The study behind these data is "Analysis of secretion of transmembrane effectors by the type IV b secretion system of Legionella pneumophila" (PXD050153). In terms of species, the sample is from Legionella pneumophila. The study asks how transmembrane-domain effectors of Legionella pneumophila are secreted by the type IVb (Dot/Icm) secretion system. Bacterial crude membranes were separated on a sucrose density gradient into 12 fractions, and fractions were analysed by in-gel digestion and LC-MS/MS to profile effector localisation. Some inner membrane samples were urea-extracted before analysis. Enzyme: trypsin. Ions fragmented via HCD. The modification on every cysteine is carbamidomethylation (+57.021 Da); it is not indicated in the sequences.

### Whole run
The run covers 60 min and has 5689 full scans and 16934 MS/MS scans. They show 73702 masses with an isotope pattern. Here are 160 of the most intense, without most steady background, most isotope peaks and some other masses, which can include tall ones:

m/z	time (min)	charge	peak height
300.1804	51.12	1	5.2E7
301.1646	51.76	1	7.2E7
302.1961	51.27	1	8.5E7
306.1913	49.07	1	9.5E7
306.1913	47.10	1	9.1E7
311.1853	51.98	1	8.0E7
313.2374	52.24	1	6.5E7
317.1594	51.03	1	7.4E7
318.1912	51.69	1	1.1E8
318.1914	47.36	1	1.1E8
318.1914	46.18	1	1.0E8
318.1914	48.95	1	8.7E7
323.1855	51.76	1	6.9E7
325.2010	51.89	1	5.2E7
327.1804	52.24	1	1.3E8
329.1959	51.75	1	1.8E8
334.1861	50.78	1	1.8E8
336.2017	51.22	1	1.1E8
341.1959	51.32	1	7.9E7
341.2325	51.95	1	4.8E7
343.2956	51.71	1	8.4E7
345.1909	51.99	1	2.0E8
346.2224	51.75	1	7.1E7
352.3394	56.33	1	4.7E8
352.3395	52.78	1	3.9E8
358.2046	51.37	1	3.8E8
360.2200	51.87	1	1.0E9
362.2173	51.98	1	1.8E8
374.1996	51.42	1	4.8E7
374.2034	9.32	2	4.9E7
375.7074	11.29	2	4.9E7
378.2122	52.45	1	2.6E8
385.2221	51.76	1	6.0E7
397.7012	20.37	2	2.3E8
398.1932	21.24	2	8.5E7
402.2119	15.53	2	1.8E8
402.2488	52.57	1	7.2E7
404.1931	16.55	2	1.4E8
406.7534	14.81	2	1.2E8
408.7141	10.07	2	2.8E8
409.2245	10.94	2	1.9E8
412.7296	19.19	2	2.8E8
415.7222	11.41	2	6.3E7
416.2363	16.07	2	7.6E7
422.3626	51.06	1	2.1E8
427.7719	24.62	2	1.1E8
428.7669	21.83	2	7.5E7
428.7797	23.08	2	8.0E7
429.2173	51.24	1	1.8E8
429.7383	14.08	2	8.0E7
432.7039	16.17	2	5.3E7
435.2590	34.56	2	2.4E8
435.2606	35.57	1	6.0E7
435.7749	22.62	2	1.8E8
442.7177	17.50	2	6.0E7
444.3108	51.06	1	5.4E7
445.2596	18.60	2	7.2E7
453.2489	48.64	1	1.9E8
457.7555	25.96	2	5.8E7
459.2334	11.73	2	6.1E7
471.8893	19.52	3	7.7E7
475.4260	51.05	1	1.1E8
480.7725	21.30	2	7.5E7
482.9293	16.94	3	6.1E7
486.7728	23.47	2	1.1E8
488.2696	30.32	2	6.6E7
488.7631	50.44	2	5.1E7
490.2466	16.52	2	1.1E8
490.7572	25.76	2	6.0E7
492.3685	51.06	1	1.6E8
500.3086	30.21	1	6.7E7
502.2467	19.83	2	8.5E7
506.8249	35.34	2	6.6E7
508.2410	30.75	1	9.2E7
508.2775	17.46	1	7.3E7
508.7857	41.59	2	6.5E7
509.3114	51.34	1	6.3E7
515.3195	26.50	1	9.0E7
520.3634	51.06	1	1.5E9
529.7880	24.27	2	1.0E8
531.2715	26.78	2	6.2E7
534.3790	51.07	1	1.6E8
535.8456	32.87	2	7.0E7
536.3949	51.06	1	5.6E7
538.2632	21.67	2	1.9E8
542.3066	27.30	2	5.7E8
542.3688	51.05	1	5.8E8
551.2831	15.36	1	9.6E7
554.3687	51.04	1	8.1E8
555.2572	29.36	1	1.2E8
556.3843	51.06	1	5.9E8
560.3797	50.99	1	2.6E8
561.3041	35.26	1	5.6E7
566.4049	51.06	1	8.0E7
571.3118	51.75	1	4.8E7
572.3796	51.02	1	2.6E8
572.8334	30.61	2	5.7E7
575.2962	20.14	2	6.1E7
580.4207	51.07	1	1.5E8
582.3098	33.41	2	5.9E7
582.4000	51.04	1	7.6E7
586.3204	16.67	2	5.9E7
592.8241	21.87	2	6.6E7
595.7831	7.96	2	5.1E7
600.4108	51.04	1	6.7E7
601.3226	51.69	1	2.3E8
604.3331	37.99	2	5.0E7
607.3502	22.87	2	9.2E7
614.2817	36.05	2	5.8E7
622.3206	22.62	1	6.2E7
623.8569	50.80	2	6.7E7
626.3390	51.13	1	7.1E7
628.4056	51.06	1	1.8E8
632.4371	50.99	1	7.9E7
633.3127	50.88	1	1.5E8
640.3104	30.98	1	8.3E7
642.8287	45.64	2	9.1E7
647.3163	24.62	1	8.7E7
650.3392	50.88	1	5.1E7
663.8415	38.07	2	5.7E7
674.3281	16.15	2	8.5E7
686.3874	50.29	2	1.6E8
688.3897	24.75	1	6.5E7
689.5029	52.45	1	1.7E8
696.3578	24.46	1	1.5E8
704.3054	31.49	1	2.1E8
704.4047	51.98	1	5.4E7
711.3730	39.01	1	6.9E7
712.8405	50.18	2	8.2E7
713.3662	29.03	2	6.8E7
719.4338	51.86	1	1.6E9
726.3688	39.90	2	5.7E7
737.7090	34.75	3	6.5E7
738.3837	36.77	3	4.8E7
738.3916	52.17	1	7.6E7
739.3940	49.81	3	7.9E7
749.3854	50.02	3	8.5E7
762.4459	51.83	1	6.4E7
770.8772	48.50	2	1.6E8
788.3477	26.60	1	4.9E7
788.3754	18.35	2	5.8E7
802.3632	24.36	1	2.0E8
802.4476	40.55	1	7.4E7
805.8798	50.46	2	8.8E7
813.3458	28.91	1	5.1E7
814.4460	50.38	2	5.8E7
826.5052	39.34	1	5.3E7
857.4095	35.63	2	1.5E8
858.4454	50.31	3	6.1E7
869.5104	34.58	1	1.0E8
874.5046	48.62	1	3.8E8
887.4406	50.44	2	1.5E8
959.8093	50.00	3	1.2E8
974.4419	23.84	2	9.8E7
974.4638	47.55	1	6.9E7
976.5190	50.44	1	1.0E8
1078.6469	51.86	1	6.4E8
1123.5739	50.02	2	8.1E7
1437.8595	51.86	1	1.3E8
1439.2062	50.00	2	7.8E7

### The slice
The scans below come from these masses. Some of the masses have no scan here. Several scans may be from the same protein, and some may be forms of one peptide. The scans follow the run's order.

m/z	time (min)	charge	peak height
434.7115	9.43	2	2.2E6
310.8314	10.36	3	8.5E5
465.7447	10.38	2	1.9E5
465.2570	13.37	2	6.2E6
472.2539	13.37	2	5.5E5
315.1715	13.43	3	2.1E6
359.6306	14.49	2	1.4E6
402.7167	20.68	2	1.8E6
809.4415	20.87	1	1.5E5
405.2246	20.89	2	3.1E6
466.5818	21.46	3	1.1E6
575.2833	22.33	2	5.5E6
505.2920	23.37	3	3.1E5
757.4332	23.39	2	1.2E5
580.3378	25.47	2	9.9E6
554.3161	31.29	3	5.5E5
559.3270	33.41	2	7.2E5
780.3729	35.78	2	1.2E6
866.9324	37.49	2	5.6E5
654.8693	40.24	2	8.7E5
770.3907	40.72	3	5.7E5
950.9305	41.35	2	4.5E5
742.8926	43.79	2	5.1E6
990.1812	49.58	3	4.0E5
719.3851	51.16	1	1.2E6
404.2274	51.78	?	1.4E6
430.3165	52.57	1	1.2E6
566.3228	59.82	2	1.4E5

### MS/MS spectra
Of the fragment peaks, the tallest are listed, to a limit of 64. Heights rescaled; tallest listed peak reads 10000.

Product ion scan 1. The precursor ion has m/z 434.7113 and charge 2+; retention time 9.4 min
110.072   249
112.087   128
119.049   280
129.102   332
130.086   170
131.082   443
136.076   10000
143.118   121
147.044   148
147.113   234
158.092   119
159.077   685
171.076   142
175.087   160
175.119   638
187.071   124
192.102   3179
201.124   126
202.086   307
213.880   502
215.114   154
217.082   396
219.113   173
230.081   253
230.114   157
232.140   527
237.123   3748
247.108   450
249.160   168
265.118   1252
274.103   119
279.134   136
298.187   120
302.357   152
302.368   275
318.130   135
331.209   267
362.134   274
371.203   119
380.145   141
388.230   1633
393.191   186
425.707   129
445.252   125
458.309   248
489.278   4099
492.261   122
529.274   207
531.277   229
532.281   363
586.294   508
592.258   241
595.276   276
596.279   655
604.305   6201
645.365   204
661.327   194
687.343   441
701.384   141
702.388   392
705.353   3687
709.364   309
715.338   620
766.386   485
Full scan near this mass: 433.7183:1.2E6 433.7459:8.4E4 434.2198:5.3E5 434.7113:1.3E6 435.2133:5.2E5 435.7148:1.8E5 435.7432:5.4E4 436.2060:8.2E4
Fragment matches:
175.119 → y1 +R
232.140 → y2 +G
331.209 → y3 +V
388.230 → y4 +G
489.278 → y5 +T
604.305 → y6 +D
705.353 → y7 +T
265.118 → b2 +YT
380.145 → b3 +D
158.092 → y1-NH3
215.114 → y2-NH3
371.203 → y4-NH3
586.294 → y6-H2O
687.343 → y7-H2O
247.108 → b2-H2O
362.134 → b3-H2O
237.123 → a2
425.707 → p-H2O++
131.082 → TG-CO internal
159.077 → TG internal
217.082 → TD internal
274.103 → DTG internal
318.130 → TDT internal
112.087 → immonium R-NH3
136.076 → immonium Y
Top candidate: YTDTGVGR, probability 0.99

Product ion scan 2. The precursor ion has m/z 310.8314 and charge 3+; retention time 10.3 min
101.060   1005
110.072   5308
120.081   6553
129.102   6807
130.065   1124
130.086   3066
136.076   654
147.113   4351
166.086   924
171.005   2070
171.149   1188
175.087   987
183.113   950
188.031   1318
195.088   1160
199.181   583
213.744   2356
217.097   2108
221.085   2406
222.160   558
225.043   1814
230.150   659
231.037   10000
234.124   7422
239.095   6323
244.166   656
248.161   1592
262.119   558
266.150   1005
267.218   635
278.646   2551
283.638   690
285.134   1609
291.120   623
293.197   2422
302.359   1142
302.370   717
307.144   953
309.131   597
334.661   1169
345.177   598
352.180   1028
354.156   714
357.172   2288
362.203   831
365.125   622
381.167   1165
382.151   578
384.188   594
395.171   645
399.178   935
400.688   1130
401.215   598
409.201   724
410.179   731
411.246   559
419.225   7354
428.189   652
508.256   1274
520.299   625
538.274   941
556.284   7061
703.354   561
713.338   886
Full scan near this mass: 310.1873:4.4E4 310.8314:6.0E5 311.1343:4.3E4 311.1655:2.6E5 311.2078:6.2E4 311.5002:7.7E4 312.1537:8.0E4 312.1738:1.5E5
Fragment matches:
147.113 → y1 +K
248.161 → y2 +T
362.203 → y3 +N
419.225 → y4 +G
556.284 → y5 +H
278.646 → y5++
703.354 → y6 +F
352.180 → y6++
409.201 → y7++ +N
129.102 → y1-H2O
130.086 → y1-NH3
230.150 → y2-H2O
345.177 → y3-NH3
401.215 → y4-H2O
538.274 → y5-H2O
400.688 → y7-NH3++
309.131 → HGN internal
399.178 → NFH internal
410.179 → HGNT internal
110.072 → immonium H
120.081 → immonium F
Top candidate: INFHGNTK, probability 0.99

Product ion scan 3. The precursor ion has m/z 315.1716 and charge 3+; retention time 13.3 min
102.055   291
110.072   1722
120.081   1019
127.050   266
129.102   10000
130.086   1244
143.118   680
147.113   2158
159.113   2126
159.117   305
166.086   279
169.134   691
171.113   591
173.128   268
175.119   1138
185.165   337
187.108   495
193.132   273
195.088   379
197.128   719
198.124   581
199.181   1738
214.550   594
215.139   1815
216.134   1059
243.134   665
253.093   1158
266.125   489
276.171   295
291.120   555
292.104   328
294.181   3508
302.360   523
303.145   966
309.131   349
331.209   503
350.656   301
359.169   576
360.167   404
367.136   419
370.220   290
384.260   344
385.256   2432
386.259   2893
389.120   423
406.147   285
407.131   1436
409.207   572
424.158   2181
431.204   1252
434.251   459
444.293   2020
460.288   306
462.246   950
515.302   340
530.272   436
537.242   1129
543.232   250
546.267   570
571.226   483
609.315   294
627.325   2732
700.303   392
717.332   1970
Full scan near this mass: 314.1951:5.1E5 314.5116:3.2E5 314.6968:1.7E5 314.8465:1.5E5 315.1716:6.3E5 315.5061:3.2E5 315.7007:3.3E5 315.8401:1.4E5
Fragment matches:
147.113 → y1 +K
294.181 → y2 +F
409.207 → y3 +D
546.267 → y4 +H
717.332 → y6 +GN
359.169 → y6++
129.102 → y1-H2O
130.086 → y1-NH3
276.171 → y2-H2O
700.303 → y6-NH3
350.656 → y6-NH3++
199.181 → a2
309.131 → GNH internal
367.136 → NHD internal
424.158 → GNHD internal
110.072 → immonium H
120.081 → immonium F
Top candidate: IIGNHDFK, probability 0.99

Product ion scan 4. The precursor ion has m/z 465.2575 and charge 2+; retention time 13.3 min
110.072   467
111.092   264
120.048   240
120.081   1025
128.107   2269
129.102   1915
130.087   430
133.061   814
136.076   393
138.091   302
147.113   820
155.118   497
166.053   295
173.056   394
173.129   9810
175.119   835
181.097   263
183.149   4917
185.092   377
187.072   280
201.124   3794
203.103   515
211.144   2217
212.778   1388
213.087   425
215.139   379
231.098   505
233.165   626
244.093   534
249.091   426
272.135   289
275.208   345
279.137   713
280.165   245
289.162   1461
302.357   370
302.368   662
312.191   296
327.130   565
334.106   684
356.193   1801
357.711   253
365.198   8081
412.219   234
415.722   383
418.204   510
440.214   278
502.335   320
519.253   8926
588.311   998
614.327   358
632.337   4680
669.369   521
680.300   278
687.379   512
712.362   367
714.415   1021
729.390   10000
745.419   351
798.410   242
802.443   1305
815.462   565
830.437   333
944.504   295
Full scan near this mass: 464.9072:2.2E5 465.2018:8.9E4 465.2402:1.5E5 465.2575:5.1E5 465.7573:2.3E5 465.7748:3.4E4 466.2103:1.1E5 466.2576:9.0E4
Fragment matches:
175.119 → y1 +R
289.162 → y2 +N
418.204 → y3 +E
519.253 → y4 +T
632.337 → y5 +L
729.390 → y6 +P
365.198 → y6++
830.437 → y7 +T
415.722 → y7++
201.124 → b2 +VT
272.135 → y2-NH3
614.327 → y5-H2O
712.362 → y6-NH3
356.193 → y6-H2O++
280.165 → b3-H2O
173.129 → a2
183.149 → PL-CO internal
203.103 → TE-CO internal
211.144 → PL internal
213.087 → TE-H2O internal
215.139 → LT internal
231.098 → TE internal
244.093 → EN internal
312.191 → TPL internal
Top candidate: VTPLTENR, probability 0.99

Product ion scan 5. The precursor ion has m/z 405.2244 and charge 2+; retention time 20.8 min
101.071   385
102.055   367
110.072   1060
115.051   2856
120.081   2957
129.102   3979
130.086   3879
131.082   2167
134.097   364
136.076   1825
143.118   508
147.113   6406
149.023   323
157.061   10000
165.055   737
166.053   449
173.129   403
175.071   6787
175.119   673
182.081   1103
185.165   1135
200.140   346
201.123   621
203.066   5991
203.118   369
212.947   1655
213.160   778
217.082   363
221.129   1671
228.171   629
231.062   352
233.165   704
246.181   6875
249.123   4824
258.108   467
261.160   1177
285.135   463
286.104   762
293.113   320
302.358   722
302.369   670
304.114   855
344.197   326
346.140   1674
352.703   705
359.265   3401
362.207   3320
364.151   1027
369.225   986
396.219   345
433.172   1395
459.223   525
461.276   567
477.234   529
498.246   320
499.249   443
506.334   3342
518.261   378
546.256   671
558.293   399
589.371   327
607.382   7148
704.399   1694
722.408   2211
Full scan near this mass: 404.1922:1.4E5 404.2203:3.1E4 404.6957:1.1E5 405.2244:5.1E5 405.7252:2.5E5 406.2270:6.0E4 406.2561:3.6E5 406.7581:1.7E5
Fragment matches:
147.113 → y1 +K
246.181 → y2 +V
359.265 → y3 +I
506.334 → y4 +F
607.382 → y5 +T
722.408 → y6 +D
203.066 → b2 +SD
304.114 → b3 +T
129.102 → y1-H2O
130.086 → y1-NH3
228.171 → y2-H2O
589.371 → y5-H2O
704.399 → y6-H2O
352.703 → y6-H2O++
286.104 → b3-H2O
433.172 → b4-H2O
546.256 → b5-H2O
175.071 → a2
396.219 → p-H2O++
185.165 → IV-CO internal
213.160 → IV internal
217.082 → DT internal
221.129 → TF-CO internal
233.165 → FI-CO internal
249.123 → TF internal
261.160 → FI internal
344.197 → TFI-H2O internal
346.140 → DTF-H2O internal
362.207 → TFI internal
364.151 → DTF internal
461.276 → TFIV internal
477.234 → DTFI internal
120.081 → immonium F
Top candidate: SDTFIVK, probability 0.99

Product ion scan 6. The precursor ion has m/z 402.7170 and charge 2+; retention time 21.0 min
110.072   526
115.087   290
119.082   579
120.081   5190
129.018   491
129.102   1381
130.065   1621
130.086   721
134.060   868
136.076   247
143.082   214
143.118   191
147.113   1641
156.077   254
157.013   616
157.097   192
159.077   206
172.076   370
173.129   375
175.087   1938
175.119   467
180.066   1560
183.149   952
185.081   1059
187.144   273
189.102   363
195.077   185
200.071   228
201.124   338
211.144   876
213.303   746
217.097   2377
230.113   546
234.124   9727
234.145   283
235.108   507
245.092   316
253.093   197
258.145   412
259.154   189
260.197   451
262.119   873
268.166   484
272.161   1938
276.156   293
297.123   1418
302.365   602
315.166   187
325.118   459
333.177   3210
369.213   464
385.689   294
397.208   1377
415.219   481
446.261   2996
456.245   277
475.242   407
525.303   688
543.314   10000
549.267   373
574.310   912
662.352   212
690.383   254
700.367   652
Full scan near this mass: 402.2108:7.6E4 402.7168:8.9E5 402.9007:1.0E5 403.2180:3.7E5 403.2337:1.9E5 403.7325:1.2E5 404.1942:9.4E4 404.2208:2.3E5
Fragment matches:
147.113 → y1 +K
276.156 → y2 +E
333.177 → y3 +G
446.261 → y4 +L
543.314 → y5 +P
272.161 → y5++
690.383 → y6 +F
262.119 → b2 +NF
129.102 → y1-H2O
130.086 → y1-NH3
258.145 → y2-H2O
315.166 → y3-H2O
525.303 → y5-H2O
245.092 → b2-NH3
234.124 → a2
183.149 → PL-CO internal
211.144 → PL internal
268.166 → PLG internal
397.208 → PLGE internal
120.081 → immonium F
Top candidate: NFPLGEK, probability 0.99

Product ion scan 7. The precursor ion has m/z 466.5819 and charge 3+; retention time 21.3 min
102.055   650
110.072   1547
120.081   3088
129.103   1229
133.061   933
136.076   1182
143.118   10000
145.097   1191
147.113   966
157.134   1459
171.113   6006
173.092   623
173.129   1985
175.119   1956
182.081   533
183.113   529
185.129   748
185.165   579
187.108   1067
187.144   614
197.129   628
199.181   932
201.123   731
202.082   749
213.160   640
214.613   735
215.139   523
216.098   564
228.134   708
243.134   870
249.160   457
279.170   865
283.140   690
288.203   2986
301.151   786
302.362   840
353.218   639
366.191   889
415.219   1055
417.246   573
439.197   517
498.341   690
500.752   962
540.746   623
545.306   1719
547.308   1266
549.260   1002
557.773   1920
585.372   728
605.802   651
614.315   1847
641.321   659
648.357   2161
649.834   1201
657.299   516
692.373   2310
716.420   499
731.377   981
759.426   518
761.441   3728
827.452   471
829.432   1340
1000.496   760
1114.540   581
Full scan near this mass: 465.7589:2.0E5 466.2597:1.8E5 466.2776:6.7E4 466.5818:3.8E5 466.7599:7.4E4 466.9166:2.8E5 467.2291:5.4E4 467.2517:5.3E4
Fragment matches:
175.119 → y1 +R
288.203 → y2 +I
417.246 → y3 +E
545.306 → y4 +Q
692.373 → y5 +F
829.432 → y6 +H
415.219 → y6++
1000.496 → y8 +GN
500.752 → y8++
1114.540 → y9 +N
557.773 → y9++
614.315 → y10++ +L
649.834 → y11++ +A
171.113 → b2 +VA
549.260 → y9-NH3++
605.802 → y10-NH3++
641.321 → y11-NH3++
143.118 → a2
157.134 → AL-CO internal
185.129 → AL internal
215.139 → EI-CO internal
228.134 → LN internal
243.134 → EI internal
102.055 → immonium E
110.072 → immonium H
120.081 → immonium F
Top candidate: VALNGNHFQEIR, probability 0.99

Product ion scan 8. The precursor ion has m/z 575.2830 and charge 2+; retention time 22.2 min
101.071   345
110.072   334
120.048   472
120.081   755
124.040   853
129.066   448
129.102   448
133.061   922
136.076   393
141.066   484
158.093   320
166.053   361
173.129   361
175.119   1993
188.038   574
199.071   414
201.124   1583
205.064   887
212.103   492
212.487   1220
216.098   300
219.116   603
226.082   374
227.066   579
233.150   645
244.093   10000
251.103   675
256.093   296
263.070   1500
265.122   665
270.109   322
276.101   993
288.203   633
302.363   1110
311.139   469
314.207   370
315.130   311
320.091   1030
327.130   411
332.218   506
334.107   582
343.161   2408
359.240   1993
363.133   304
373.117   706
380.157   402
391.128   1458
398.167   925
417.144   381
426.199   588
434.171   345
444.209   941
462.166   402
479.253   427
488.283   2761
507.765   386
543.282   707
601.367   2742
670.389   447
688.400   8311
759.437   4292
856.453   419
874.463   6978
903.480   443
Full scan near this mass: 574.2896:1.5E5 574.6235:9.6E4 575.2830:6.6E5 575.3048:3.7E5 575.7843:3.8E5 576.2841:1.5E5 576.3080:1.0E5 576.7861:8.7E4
Fragment matches:
175.119 → y1 +R
288.203 → y2 +L
359.240 → y3 +A
488.283 → y4 +E
601.367 → y5 +L
688.400 → y6 +S
759.437 → y7 +A
874.463 → y8 +D
129.066 → b2 +AG
276.101 → b3 +M(+15.99)
391.128 → b4 +D
462.166 → b5 +A
158.093 → y1-NH3
670.389 → y6-H2O
856.453 → y8-H2O
212.103 → b3-CH4SO
327.130 → b4-CH4SO
373.117 → b4-H2O
398.167 → b5-CH4SO
101.071 → a2
363.133 → a4
434.171 → a5
543.282 → p-CH4SO++
173.129 → SL-CO internal
201.124 → SL internal
205.064 → GM(+15.99) internal
263.070 → M(+15.99)D internal
320.091 → GM(+15.99)D internal
334.107 → M(+15.99)DA internal
Top candidate: AGM(+15.99)DASLEALR, probability 0.99

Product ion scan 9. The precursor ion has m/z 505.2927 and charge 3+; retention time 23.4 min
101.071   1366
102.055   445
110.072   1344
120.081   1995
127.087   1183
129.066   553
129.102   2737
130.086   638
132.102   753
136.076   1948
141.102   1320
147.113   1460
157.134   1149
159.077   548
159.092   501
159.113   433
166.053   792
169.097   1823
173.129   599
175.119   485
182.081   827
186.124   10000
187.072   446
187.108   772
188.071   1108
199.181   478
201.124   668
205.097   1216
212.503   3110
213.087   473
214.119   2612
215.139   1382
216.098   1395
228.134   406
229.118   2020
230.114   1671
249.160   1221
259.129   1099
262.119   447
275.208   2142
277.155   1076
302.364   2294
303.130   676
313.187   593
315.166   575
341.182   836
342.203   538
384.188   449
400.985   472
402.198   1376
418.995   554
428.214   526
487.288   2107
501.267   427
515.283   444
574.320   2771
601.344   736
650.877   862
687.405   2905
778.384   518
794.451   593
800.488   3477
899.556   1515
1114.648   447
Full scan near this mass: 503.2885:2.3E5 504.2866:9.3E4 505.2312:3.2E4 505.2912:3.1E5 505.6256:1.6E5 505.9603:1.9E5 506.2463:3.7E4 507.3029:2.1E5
Fragment matches:
147.113 → y1 +K
275.208 → y2 +K
487.288 → y4 +PD
574.320 → y5 +S
687.405 → y6 +L
800.488 → y7 +L
899.556 → y8 +V
1114.648 → y10 +SQ
601.344 → y11++ +S
650.877 → y12++ +V
214.119 → b2 +NV
313.187 → b3 +V
129.102 → y1-H2O
130.086 → y1-NH3
187.108 → y3-NH3++
186.124 → a2
173.129 → LS-CO internal
201.124 → LS internal
213.087 → PD internal
216.098 → SQ internal
228.134 → QV internal
303.130 → SSQ internal
315.166 → SQV internal
341.182 → PDK internal
402.198 → VSSQ internal
428.214 → SPDK internal
101.071 → immonium Q
Top candidate: NVVSSQVLLSPDKK, probability 0.99

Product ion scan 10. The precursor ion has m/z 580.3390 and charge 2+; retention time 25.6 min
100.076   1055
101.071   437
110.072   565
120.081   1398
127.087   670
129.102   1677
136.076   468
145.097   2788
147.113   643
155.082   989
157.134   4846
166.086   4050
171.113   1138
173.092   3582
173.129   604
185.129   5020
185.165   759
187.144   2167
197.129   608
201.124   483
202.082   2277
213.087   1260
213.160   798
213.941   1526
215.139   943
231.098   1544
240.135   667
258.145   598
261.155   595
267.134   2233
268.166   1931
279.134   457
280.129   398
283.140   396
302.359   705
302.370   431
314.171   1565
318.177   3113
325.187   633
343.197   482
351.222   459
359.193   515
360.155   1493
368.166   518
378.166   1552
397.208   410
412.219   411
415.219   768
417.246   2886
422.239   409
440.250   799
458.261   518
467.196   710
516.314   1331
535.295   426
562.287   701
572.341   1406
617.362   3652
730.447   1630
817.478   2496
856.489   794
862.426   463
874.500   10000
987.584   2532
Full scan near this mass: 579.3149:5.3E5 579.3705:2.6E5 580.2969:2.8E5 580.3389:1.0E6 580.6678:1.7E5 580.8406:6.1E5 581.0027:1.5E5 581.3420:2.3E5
Fragment matches:
147.113 → y1 +K
261.155 → y2 +N
318.177 → y3 +G
417.246 → y4 +V
516.314 → y5 +V
617.362 → y6 +T
730.447 → y7 +I
817.478 → y8 +S
874.500 → y9 +G
987.584 → y10 +I
173.092 → b2 +AT
343.197 → b4 +IG
129.102 → y1-H2O
856.489 → y9-H2O
155.082 → b2-H2O
268.166 → b3-H2O
325.187 → b4-H2O
412.219 → b5-H2O
145.097 → a2
171.113 → IG internal
173.129 → SI-CO internal
187.144 → TI-CO internal
197.129 → TI-H2O internal
201.124 → SI internal
215.139 → TI internal
240.135 → IGS-H2O internal
258.145 → IGS internal
359.193 → TIGS internal
Top candidate: ATIGSITVVGNK, probability 0.99

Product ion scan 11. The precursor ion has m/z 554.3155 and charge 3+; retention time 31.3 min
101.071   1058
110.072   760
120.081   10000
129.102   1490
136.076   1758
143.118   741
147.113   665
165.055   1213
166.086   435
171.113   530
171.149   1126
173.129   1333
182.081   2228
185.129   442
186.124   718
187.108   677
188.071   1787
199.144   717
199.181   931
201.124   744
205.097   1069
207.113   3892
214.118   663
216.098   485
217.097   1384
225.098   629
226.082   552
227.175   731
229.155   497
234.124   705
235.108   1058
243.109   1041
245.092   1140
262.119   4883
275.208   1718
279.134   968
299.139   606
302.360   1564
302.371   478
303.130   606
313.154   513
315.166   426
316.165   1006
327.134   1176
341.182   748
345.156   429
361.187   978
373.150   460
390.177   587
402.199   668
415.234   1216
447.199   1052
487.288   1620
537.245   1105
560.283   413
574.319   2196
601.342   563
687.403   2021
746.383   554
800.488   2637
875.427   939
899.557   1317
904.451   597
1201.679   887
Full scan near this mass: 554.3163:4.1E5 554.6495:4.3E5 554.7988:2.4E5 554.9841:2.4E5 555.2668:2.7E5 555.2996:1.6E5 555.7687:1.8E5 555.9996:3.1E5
Against scan 9, this peptide measures about 147.07 Da heavier. Recurring here: scan 9's y1, y2, y4, y5, y6, y7, y8 and y11++. Shifted by that mass: that scan's b2 to 361.187 (b3 here).
Fragment matches:
147.113 → y1 +K
275.208 → y2 +K
487.288 → y4 +PD
574.319 → y5 +S
687.403 → y6 +L
800.488 → y7 +L
899.557 → y8 +V
1201.679 → y11 +SSQ
601.342 → y11++
262.119 → b2 +FN
361.187 → b3 +V
129.102 → y1-H2O
187.108 → y3-NH3++
245.092 → b2-NH3
234.124 → a2
171.149 → VV-CO internal
173.129 → LS-CO internal
186.124 → NV-CO internal
199.144 → VV internal
199.181 → LL-CO internal
201.124 → LS internal
214.118 → NV internal
216.098 → SQ internal
227.175 → LL internal
303.130 → SSQ internal
315.166 → SQV internal
341.182 → PDK internal
402.199 → VSSQ internal
101.071 → immonium Q
120.081 → immonium F
Top candidate: FNVVSSQVLLSPDKK, probability 0.99

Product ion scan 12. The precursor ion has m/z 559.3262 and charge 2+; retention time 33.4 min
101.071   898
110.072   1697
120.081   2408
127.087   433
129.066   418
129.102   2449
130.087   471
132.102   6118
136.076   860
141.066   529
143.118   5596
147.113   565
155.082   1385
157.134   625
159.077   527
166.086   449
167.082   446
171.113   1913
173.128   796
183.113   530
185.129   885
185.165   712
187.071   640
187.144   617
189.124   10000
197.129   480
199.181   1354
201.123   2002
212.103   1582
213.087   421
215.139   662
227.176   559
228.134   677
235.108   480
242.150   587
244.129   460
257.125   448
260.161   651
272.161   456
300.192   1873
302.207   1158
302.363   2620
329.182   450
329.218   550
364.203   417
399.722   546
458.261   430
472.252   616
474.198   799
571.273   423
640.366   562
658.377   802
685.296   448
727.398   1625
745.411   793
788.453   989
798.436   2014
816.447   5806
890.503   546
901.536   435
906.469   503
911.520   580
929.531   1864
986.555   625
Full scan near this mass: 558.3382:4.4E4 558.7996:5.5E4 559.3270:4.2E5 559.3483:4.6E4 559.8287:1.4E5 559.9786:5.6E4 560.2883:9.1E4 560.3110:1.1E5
Fragment matches:
132.102 → y1 +L
189.124 → y2 +G
302.207 → y3 +I
329.218 → b3 +KVT
458.261 → b4 +E
658.377 → b6 +SI
745.411 → b7 +S
816.447 → b8 +A
929.531 → b9 +I
986.555 → b10 +G
171.113 → y2-H2O
640.366 → b6-H2O
727.398 → b7-H2O
364.203 → b7-H2O++
798.436 → b8-H2O
399.722 → b8-H2O++
911.520 → b9-H2O
788.453 → a8
901.536 → a9
141.066 → SA-H2O internal
157.134 → AI-CO internal
159.077 → SA internal
173.128 → VT-CO internal
183.113 → VT-H2O internal
185.129 → AI internal
201.123 → VT internal
242.150 → AIG internal
272.161 → ISA internal
329.182 → SAIG internal
Top candidate: KVTESISAIGL, probability 0.99

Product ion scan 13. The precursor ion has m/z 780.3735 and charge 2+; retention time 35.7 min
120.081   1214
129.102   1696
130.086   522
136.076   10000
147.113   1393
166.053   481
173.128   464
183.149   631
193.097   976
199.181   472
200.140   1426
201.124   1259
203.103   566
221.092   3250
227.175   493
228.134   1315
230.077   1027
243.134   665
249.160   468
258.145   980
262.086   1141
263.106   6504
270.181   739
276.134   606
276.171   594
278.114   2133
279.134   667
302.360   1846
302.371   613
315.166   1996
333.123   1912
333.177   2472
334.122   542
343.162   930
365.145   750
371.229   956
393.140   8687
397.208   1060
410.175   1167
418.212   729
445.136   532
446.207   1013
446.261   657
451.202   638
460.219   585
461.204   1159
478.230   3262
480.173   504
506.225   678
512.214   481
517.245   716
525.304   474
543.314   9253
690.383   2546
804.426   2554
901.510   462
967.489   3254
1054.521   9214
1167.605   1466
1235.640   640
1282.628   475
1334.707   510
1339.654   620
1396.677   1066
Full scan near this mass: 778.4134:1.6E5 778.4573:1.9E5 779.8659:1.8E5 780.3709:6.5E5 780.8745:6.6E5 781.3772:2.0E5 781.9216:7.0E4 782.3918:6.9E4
Compared with scan 6, the neutral mass is about 755.31 Da heavier. Recurring here: scan 6's y1, y3, y4, y5 and y6.
Fragment matches:
147.113 → y1 +K
333.177 → y3 +GE
446.261 → y4 +L
543.314 → y5 +P
690.383 → y6 +F
804.426 → y7 +N
967.489 → y8 +Y
1054.521 → y9 +S
1167.605 → y10 +I
1282.628 → y11 +D
1339.654 → y12 +G
1396.677 → y13 +G
221.092 → b2 +YG
278.114 → b3 +G
393.140 → b4 +D
506.225 → b5 +I
129.102 → y1-H2O
130.086 → y1-NH3
258.145 → y2-H2O
315.166 → y3-H2O
525.304 → y5-H2O
193.097 → a2
365.145 → a4
478.230 → a5
173.128 → IS-CO internal
201.124 → IS internal
230.077 → GGD internal
343.162 → GGDI internal
397.208 → PLGE internal
512.214 → SYNF internal
120.081 → immonium F
136.076 → immonium Y
Top candidate: YGGDISYNFPLGEK, probability 0.99

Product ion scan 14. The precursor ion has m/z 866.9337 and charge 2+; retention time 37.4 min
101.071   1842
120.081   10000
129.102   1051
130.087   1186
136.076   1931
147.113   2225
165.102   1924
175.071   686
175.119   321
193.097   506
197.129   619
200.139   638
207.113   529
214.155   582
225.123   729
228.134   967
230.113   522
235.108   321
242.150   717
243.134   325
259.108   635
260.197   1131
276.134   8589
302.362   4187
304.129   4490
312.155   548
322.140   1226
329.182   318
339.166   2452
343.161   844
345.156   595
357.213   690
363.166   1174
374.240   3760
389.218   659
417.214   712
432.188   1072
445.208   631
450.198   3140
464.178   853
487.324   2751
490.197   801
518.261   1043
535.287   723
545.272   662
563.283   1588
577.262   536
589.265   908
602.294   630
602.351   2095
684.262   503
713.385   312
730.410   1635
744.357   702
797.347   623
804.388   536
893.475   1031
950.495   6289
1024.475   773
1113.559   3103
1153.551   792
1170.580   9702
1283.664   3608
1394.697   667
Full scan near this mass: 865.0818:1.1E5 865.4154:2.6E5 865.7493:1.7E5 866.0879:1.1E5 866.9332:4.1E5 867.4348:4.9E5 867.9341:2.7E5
Fragment matches:
147.113 → y1 +K
260.197 → y2 +I
374.240 → y3 +N
487.324 → y4 +I
602.351 → y5 +D
730.410 → y6 +Q
893.475 → y7 +Y
950.495 → y8 +G
1113.559 → y9 +Y
1170.580 → y10 +G
1283.664 → y11 +L
175.071 → b2 +SS
322.140 → b3 +F
450.198 → b4 +Q
563.283 → b5 +L
129.102 → y1-H2O
130.087 → y1-NH3
357.213 → y3-NH3
713.385 → y6-NH3
1153.551 → y10-NH3
1394.697 → y12-NH3
304.129 → b3-H2O
432.188 → b4-H2O
545.272 → b5-H2O
602.294 → b6-H2O
535.287 → a5
200.139 → IN-CO internal
207.113 → SF-CO internal
214.155 → QL-CO internal
228.134 → IN internal
235.108 → SF internal
242.150 → QL internal
276.134 → FQ internal
343.161 → DIN internal
345.156 → SFQ-H2O internal
363.166 → SFQ internal
389.218 → FQL internal
464.178 → GYQD internal
101.071 → immonium Q
120.081 → immonium F
136.076 → immonium Y
Top candidate: SSFQLGYGYQDINIK, probability 0.99

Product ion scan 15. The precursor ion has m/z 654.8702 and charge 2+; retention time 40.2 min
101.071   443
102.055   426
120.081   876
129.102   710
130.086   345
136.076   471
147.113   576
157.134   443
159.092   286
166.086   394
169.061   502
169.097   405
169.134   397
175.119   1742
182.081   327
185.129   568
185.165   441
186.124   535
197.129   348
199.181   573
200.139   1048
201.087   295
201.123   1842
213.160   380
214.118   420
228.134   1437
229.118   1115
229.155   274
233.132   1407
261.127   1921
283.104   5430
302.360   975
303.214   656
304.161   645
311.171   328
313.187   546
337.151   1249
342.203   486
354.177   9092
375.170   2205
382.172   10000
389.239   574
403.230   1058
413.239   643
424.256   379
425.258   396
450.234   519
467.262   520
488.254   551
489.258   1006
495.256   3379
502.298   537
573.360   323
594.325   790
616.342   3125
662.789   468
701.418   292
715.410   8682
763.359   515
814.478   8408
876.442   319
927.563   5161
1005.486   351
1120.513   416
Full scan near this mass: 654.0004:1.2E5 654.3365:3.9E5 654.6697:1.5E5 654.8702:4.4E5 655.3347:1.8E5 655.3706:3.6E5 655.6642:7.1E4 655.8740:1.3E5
Fragment matches:
175.119 → y1 +R
304.161 → y2 +E
403.230 → y3 +V
502.298 → y4 +V
616.342 → y5 +N
715.410 → y6 +V
814.478 → y7 +V
927.563 → y8 +L
169.061 → b2 +(-17.03)-QG
283.104 → b3 +N
382.172 → b4 +V
495.256 → b5 +L
594.325 → b6 +V
354.177 → a4
467.262 → a5
185.165 → VL-CO internal
186.124 → NV-CO internal
201.123 → VE-CO internal
213.160 → VL internal
214.118 → NV internal
229.118 → VE internal
313.187 → VVN internal
101.071 → immonium Q
102.055 → immonium E
Top candidate: (-17.03)-QGNVLVVNVVER, probability 0.99

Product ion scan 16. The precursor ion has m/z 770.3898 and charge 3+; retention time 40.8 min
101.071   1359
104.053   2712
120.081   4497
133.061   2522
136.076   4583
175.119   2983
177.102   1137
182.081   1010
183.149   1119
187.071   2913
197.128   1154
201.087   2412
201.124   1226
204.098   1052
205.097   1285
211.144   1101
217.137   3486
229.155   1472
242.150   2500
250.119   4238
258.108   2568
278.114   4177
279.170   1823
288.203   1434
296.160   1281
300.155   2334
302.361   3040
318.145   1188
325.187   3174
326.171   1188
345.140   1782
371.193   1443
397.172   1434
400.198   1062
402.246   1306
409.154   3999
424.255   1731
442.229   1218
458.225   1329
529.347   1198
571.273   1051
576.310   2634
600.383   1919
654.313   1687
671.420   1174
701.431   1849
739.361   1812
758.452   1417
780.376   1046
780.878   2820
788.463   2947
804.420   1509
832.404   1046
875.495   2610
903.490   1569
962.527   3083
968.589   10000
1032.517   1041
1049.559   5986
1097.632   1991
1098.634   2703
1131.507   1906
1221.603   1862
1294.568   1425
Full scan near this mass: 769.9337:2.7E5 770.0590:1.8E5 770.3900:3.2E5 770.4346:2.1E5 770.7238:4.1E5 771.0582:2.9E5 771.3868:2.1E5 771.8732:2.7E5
Fragment matches:
175.119 → y1 +R
288.203 → y2 +I
529.347 → y4 +QI
600.383 → y5 +A
701.431 → y6 +T
788.463 → y7 +S
875.495 → y8 +S
962.527 → y9 +S
1049.559 → y10 +S
278.114 → b2 +NY
409.154 → b3 +M
832.404 → b7
250.119 → a2
325.187 → PVQ internal
424.255 → PVQV internal
101.071 → immonium Q
104.053 → immonium M
136.076 → immonium Y
Top candidate: NYMPVQVGEEISSSSTAQIIR, probability 0.99

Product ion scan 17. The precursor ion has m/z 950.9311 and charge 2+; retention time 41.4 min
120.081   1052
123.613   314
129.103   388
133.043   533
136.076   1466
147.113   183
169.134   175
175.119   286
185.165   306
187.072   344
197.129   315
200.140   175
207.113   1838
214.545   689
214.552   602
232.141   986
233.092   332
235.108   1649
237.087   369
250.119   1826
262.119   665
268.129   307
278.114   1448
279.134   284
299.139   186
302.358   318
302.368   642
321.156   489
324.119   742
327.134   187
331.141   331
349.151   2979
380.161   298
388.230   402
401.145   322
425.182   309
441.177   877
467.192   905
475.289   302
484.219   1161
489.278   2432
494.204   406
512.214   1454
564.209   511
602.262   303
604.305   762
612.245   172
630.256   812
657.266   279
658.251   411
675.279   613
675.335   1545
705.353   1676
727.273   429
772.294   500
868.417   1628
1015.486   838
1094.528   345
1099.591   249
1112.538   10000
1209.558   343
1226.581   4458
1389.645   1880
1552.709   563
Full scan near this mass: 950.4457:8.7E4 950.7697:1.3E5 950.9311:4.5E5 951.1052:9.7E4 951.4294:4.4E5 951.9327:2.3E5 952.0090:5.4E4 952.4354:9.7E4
Compared with scan 1, the neutral mass is about 1032.44 Da heavier. Recurring here: scan 1's y1, y2, y4, y5, y6 and y7.
Fragment matches:
175.119 → y1 +R
232.141 → y2 +G
388.230 → y4 +GV
489.278 → y5 +T
604.305 → y6 +D
705.353 → y7 +T
868.417 → y8 +Y
1015.486 → y9 +F
1112.538 → y10 +P
1226.581 → y11 +N
1389.645 → y12 +Y
1552.709 → y13 +Y
235.108 → b2 +SF
349.151 → b3 +N
512.214 → b4 +Y
675.279 → b5 +Y
1094.528 → y10-H2O
1209.558 → y11-NH3
331.141 → b3-H2O
494.204 → b4-H2O
657.266 → b5-H2O
658.251 → b5-NH3
772.294 → b6-NH3
207.113 → a2
321.156 → a3
484.219 → a4
250.119 → NY-CO internal
262.119 → FN internal
278.114 → NY internal
299.139 → YY-CO internal
327.134 → YY internal
425.182 → FNY internal
441.177 → NYY internal
120.081 → immonium F
136.076 → immonium Y
Top candidate: SFNYYNPFYTDTGVGR, probability 0.99

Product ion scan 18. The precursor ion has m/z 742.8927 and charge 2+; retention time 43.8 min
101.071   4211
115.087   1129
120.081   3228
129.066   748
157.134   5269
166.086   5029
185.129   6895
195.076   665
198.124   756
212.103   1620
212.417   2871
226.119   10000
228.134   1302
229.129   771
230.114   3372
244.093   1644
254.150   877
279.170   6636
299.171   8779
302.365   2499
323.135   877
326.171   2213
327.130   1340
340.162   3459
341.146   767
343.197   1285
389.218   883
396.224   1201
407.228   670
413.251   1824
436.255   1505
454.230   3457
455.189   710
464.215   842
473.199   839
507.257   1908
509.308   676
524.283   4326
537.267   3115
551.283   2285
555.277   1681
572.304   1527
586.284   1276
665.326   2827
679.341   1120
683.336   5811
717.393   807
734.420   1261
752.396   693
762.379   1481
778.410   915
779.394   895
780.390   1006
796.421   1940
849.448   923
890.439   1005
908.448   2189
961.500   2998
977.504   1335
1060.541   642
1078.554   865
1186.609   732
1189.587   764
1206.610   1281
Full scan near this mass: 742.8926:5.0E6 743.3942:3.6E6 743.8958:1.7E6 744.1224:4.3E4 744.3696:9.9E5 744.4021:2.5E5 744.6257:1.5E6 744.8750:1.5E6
Fragment matches:
166.086 → y1 +F
279.170 → y2 +L
407.228 → y3 +Q
961.500 → y8
1186.609 → y10 +PQ
185.129 → b2 +AL
299.171 → b3 +N
396.224 → b4 +P
524.283 → b5 +Q
734.420 → b7 +PL
849.448 → b8 +D
977.504 → b9 +Q
1078.554 → b10 +T
1206.610 → b11 +Q
389.218 → y3-H2O
507.257 → b5-NH3
717.393 → b7-NH3
1060.541 → b10-H2O
1189.587 → b11-NH3
157.134 → a2
198.124 → PQ-CO internal
212.103 → NP internal
226.119 → PQ internal
228.134 → LN internal
230.114 → QT internal
244.093 → DQ internal
326.171 → PLD internal
340.162 → NPQ internal
343.197 → TQL internal
436.255 → PQPL internal
454.230 → QPLD internal
473.199 → DQTQ internal
551.283 → PQPLD internal
555.277 → PLDQT internal
679.341 → PQPLDQ internal
683.336 → PLDQTQ internal
101.071 → immonium Q
120.081 → immonium F
Top candidate: ALNPQPLDQTQLF, probability 0.99

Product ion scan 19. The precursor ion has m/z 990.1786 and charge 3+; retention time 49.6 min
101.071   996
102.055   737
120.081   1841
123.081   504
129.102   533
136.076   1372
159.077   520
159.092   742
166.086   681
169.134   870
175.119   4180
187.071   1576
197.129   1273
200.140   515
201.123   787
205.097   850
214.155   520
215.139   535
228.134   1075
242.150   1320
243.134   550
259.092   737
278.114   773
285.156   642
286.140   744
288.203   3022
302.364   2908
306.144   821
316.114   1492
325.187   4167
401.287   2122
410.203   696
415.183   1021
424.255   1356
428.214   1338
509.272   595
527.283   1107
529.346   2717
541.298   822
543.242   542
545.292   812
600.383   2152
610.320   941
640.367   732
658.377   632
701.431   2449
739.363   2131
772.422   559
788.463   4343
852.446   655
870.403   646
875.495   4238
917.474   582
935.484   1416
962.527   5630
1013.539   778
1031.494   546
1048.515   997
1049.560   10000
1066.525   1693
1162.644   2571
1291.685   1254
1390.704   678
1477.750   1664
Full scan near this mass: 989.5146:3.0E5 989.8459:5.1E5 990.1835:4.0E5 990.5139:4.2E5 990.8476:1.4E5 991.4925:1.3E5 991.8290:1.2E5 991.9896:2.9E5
Fragment matches:
175.119 → y1 +R
288.203 → y2 +I
401.287 → y3 +I
529.346 → y4 +Q
600.383 → y5 +A
701.431 → y6 +T
788.463 → y7 +S
875.495 → y8 +S
962.527 → y9 +S
1049.560 → y10 +S
1162.644 → y11 +I
1291.685 → y12 +E
1477.750 → y14 +GE
545.292 → b6
658.377 → b7 +L
772.422 → b8 +N
935.484 → b9 +Y
1066.525 → b10 +M
1390.704 → b13 +PVQ
428.214 → b5-H2O
527.283 → b6-H2O
640.367 → b7-H2O
917.474 → b9-H2O
1048.515 → b10-H2O
159.077 → TG internal
169.134 → PV-CO internal
187.071 → GE internal
197.129 → PV internal
200.140 → LN-CO internal
201.123 → TV internal
214.155 → QI-CO internal
215.139 → EI-CO internal
228.134 → LN internal
242.150 → QI internal
243.134 → EI internal
259.092 → EE internal
278.114 → NY internal
285.156 → QVG internal
286.140 → VGE internal
316.114 → GEE internal
325.187 → PVQ internal
415.183 → VGEE internal
424.255 → PVQV internal
610.320 → PVQVGE internal
101.071 → immonium Q
102.055 → immonium E
136.076 → immonium Y
Top candidate: VSTGTVLNYMPVQVGEEISSSSTAQIIR with an M+2 precursor, probability 0.99

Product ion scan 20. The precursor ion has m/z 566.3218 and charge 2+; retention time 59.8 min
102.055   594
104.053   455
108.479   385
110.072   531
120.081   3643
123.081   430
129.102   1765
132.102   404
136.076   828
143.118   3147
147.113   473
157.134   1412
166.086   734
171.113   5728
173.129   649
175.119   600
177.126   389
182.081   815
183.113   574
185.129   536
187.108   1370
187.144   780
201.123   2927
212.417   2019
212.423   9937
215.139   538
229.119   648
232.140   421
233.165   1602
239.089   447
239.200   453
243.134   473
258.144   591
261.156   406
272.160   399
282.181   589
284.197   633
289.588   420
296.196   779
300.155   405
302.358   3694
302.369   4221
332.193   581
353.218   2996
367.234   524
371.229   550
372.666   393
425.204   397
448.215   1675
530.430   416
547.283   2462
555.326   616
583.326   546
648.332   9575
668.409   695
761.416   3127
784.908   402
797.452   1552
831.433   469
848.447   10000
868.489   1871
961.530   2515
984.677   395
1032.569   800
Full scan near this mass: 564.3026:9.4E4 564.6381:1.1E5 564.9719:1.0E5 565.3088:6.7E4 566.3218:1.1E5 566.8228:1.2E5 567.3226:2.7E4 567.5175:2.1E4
Fragment matches:
175.119 → y1 +R
232.140 → y2 +G
448.215 → y4 +SE
547.283 → y5 +V
648.332 → y6 +T
761.416 → y7 +I
848.447 → y8 +S
961.530 → y9 +I
1032.569 → y10 +A
171.113 → b2 +VA
284.197 → b3 +I
371.229 → b4 +S
353.218 → b4-H2O
143.118 → a2
157.134 → AI-CO internal
173.129 → IS-CO internal
183.113 → IS-H2O internal
185.129 → AI internal
187.108 → VS internal
187.144 → IT-CO internal
201.123 → IS internal
215.139 → IT internal
272.160 → AIS internal
102.055 → immonium E
Top candidate: VAISITVSEGR, probability 0.99

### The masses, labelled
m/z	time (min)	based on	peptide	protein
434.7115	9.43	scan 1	YTDTGVGR	bamA
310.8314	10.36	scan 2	INFHGNTK	bamA
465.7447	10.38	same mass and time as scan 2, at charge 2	INFHGNTK	bamA
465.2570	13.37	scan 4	VTPLTENR	bamA
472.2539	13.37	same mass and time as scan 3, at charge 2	IIGNHDFK	bamA
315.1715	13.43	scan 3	IIGNHDFK	bamA
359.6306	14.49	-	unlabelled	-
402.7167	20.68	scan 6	NFPLGEK	bamA
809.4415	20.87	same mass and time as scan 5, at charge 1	SDTFIVK	bamA
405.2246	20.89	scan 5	SDTFIVK	bamA
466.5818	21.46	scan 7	VALNGNHFQEIR	bamA
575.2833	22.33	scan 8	AGM(+15.99)DASLEALR	bamA
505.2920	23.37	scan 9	NVVSSQVLLSPDKK	bamA
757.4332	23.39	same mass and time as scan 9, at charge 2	NVVSSQVLLSPDKK	bamA
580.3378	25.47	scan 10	ATIGSITVVGNK	bamA
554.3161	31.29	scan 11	FNVVSSQVLLSPDKK	bamA
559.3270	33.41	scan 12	KVTESISAIGL	bamA
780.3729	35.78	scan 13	YGGDISYNFPLGEK	bamA
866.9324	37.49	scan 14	SSFQLGYGYQDINIK	bamA
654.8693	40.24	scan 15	(-17.03)-QGNVLVVNVVER	bamA
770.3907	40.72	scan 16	NYMPVQVGEEISSSSTAQIIR	bamA
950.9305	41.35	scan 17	SFNYYNPFYTDTGVGR	bamA
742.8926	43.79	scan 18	ALNPQPLDQTQLF	bamA
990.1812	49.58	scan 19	VSTGTVLNYMPVQVGEEISSSSTAQIIR with an M+2 precursor	bamA
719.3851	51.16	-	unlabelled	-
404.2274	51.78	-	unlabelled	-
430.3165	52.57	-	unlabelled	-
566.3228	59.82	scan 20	VAISITVSEGR	bamA

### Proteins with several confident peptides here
- Scans 1, 2, 3, 4, 5, 6, 7, 8, 9, 10, 11, 12, 13, 14, 15, 16, 17, 18, 19 and 20: 20 peptides of Outer membrane protein assembly factor BamA (bamA, Q5ZY66). These scans cover residues 43-49, 59-86, 102-125, 177-195, 204-211, 239-249, 260-274, 322-332, 374-381, 491-506, 530-558, 570-581 and 766-778 of its 786 residues.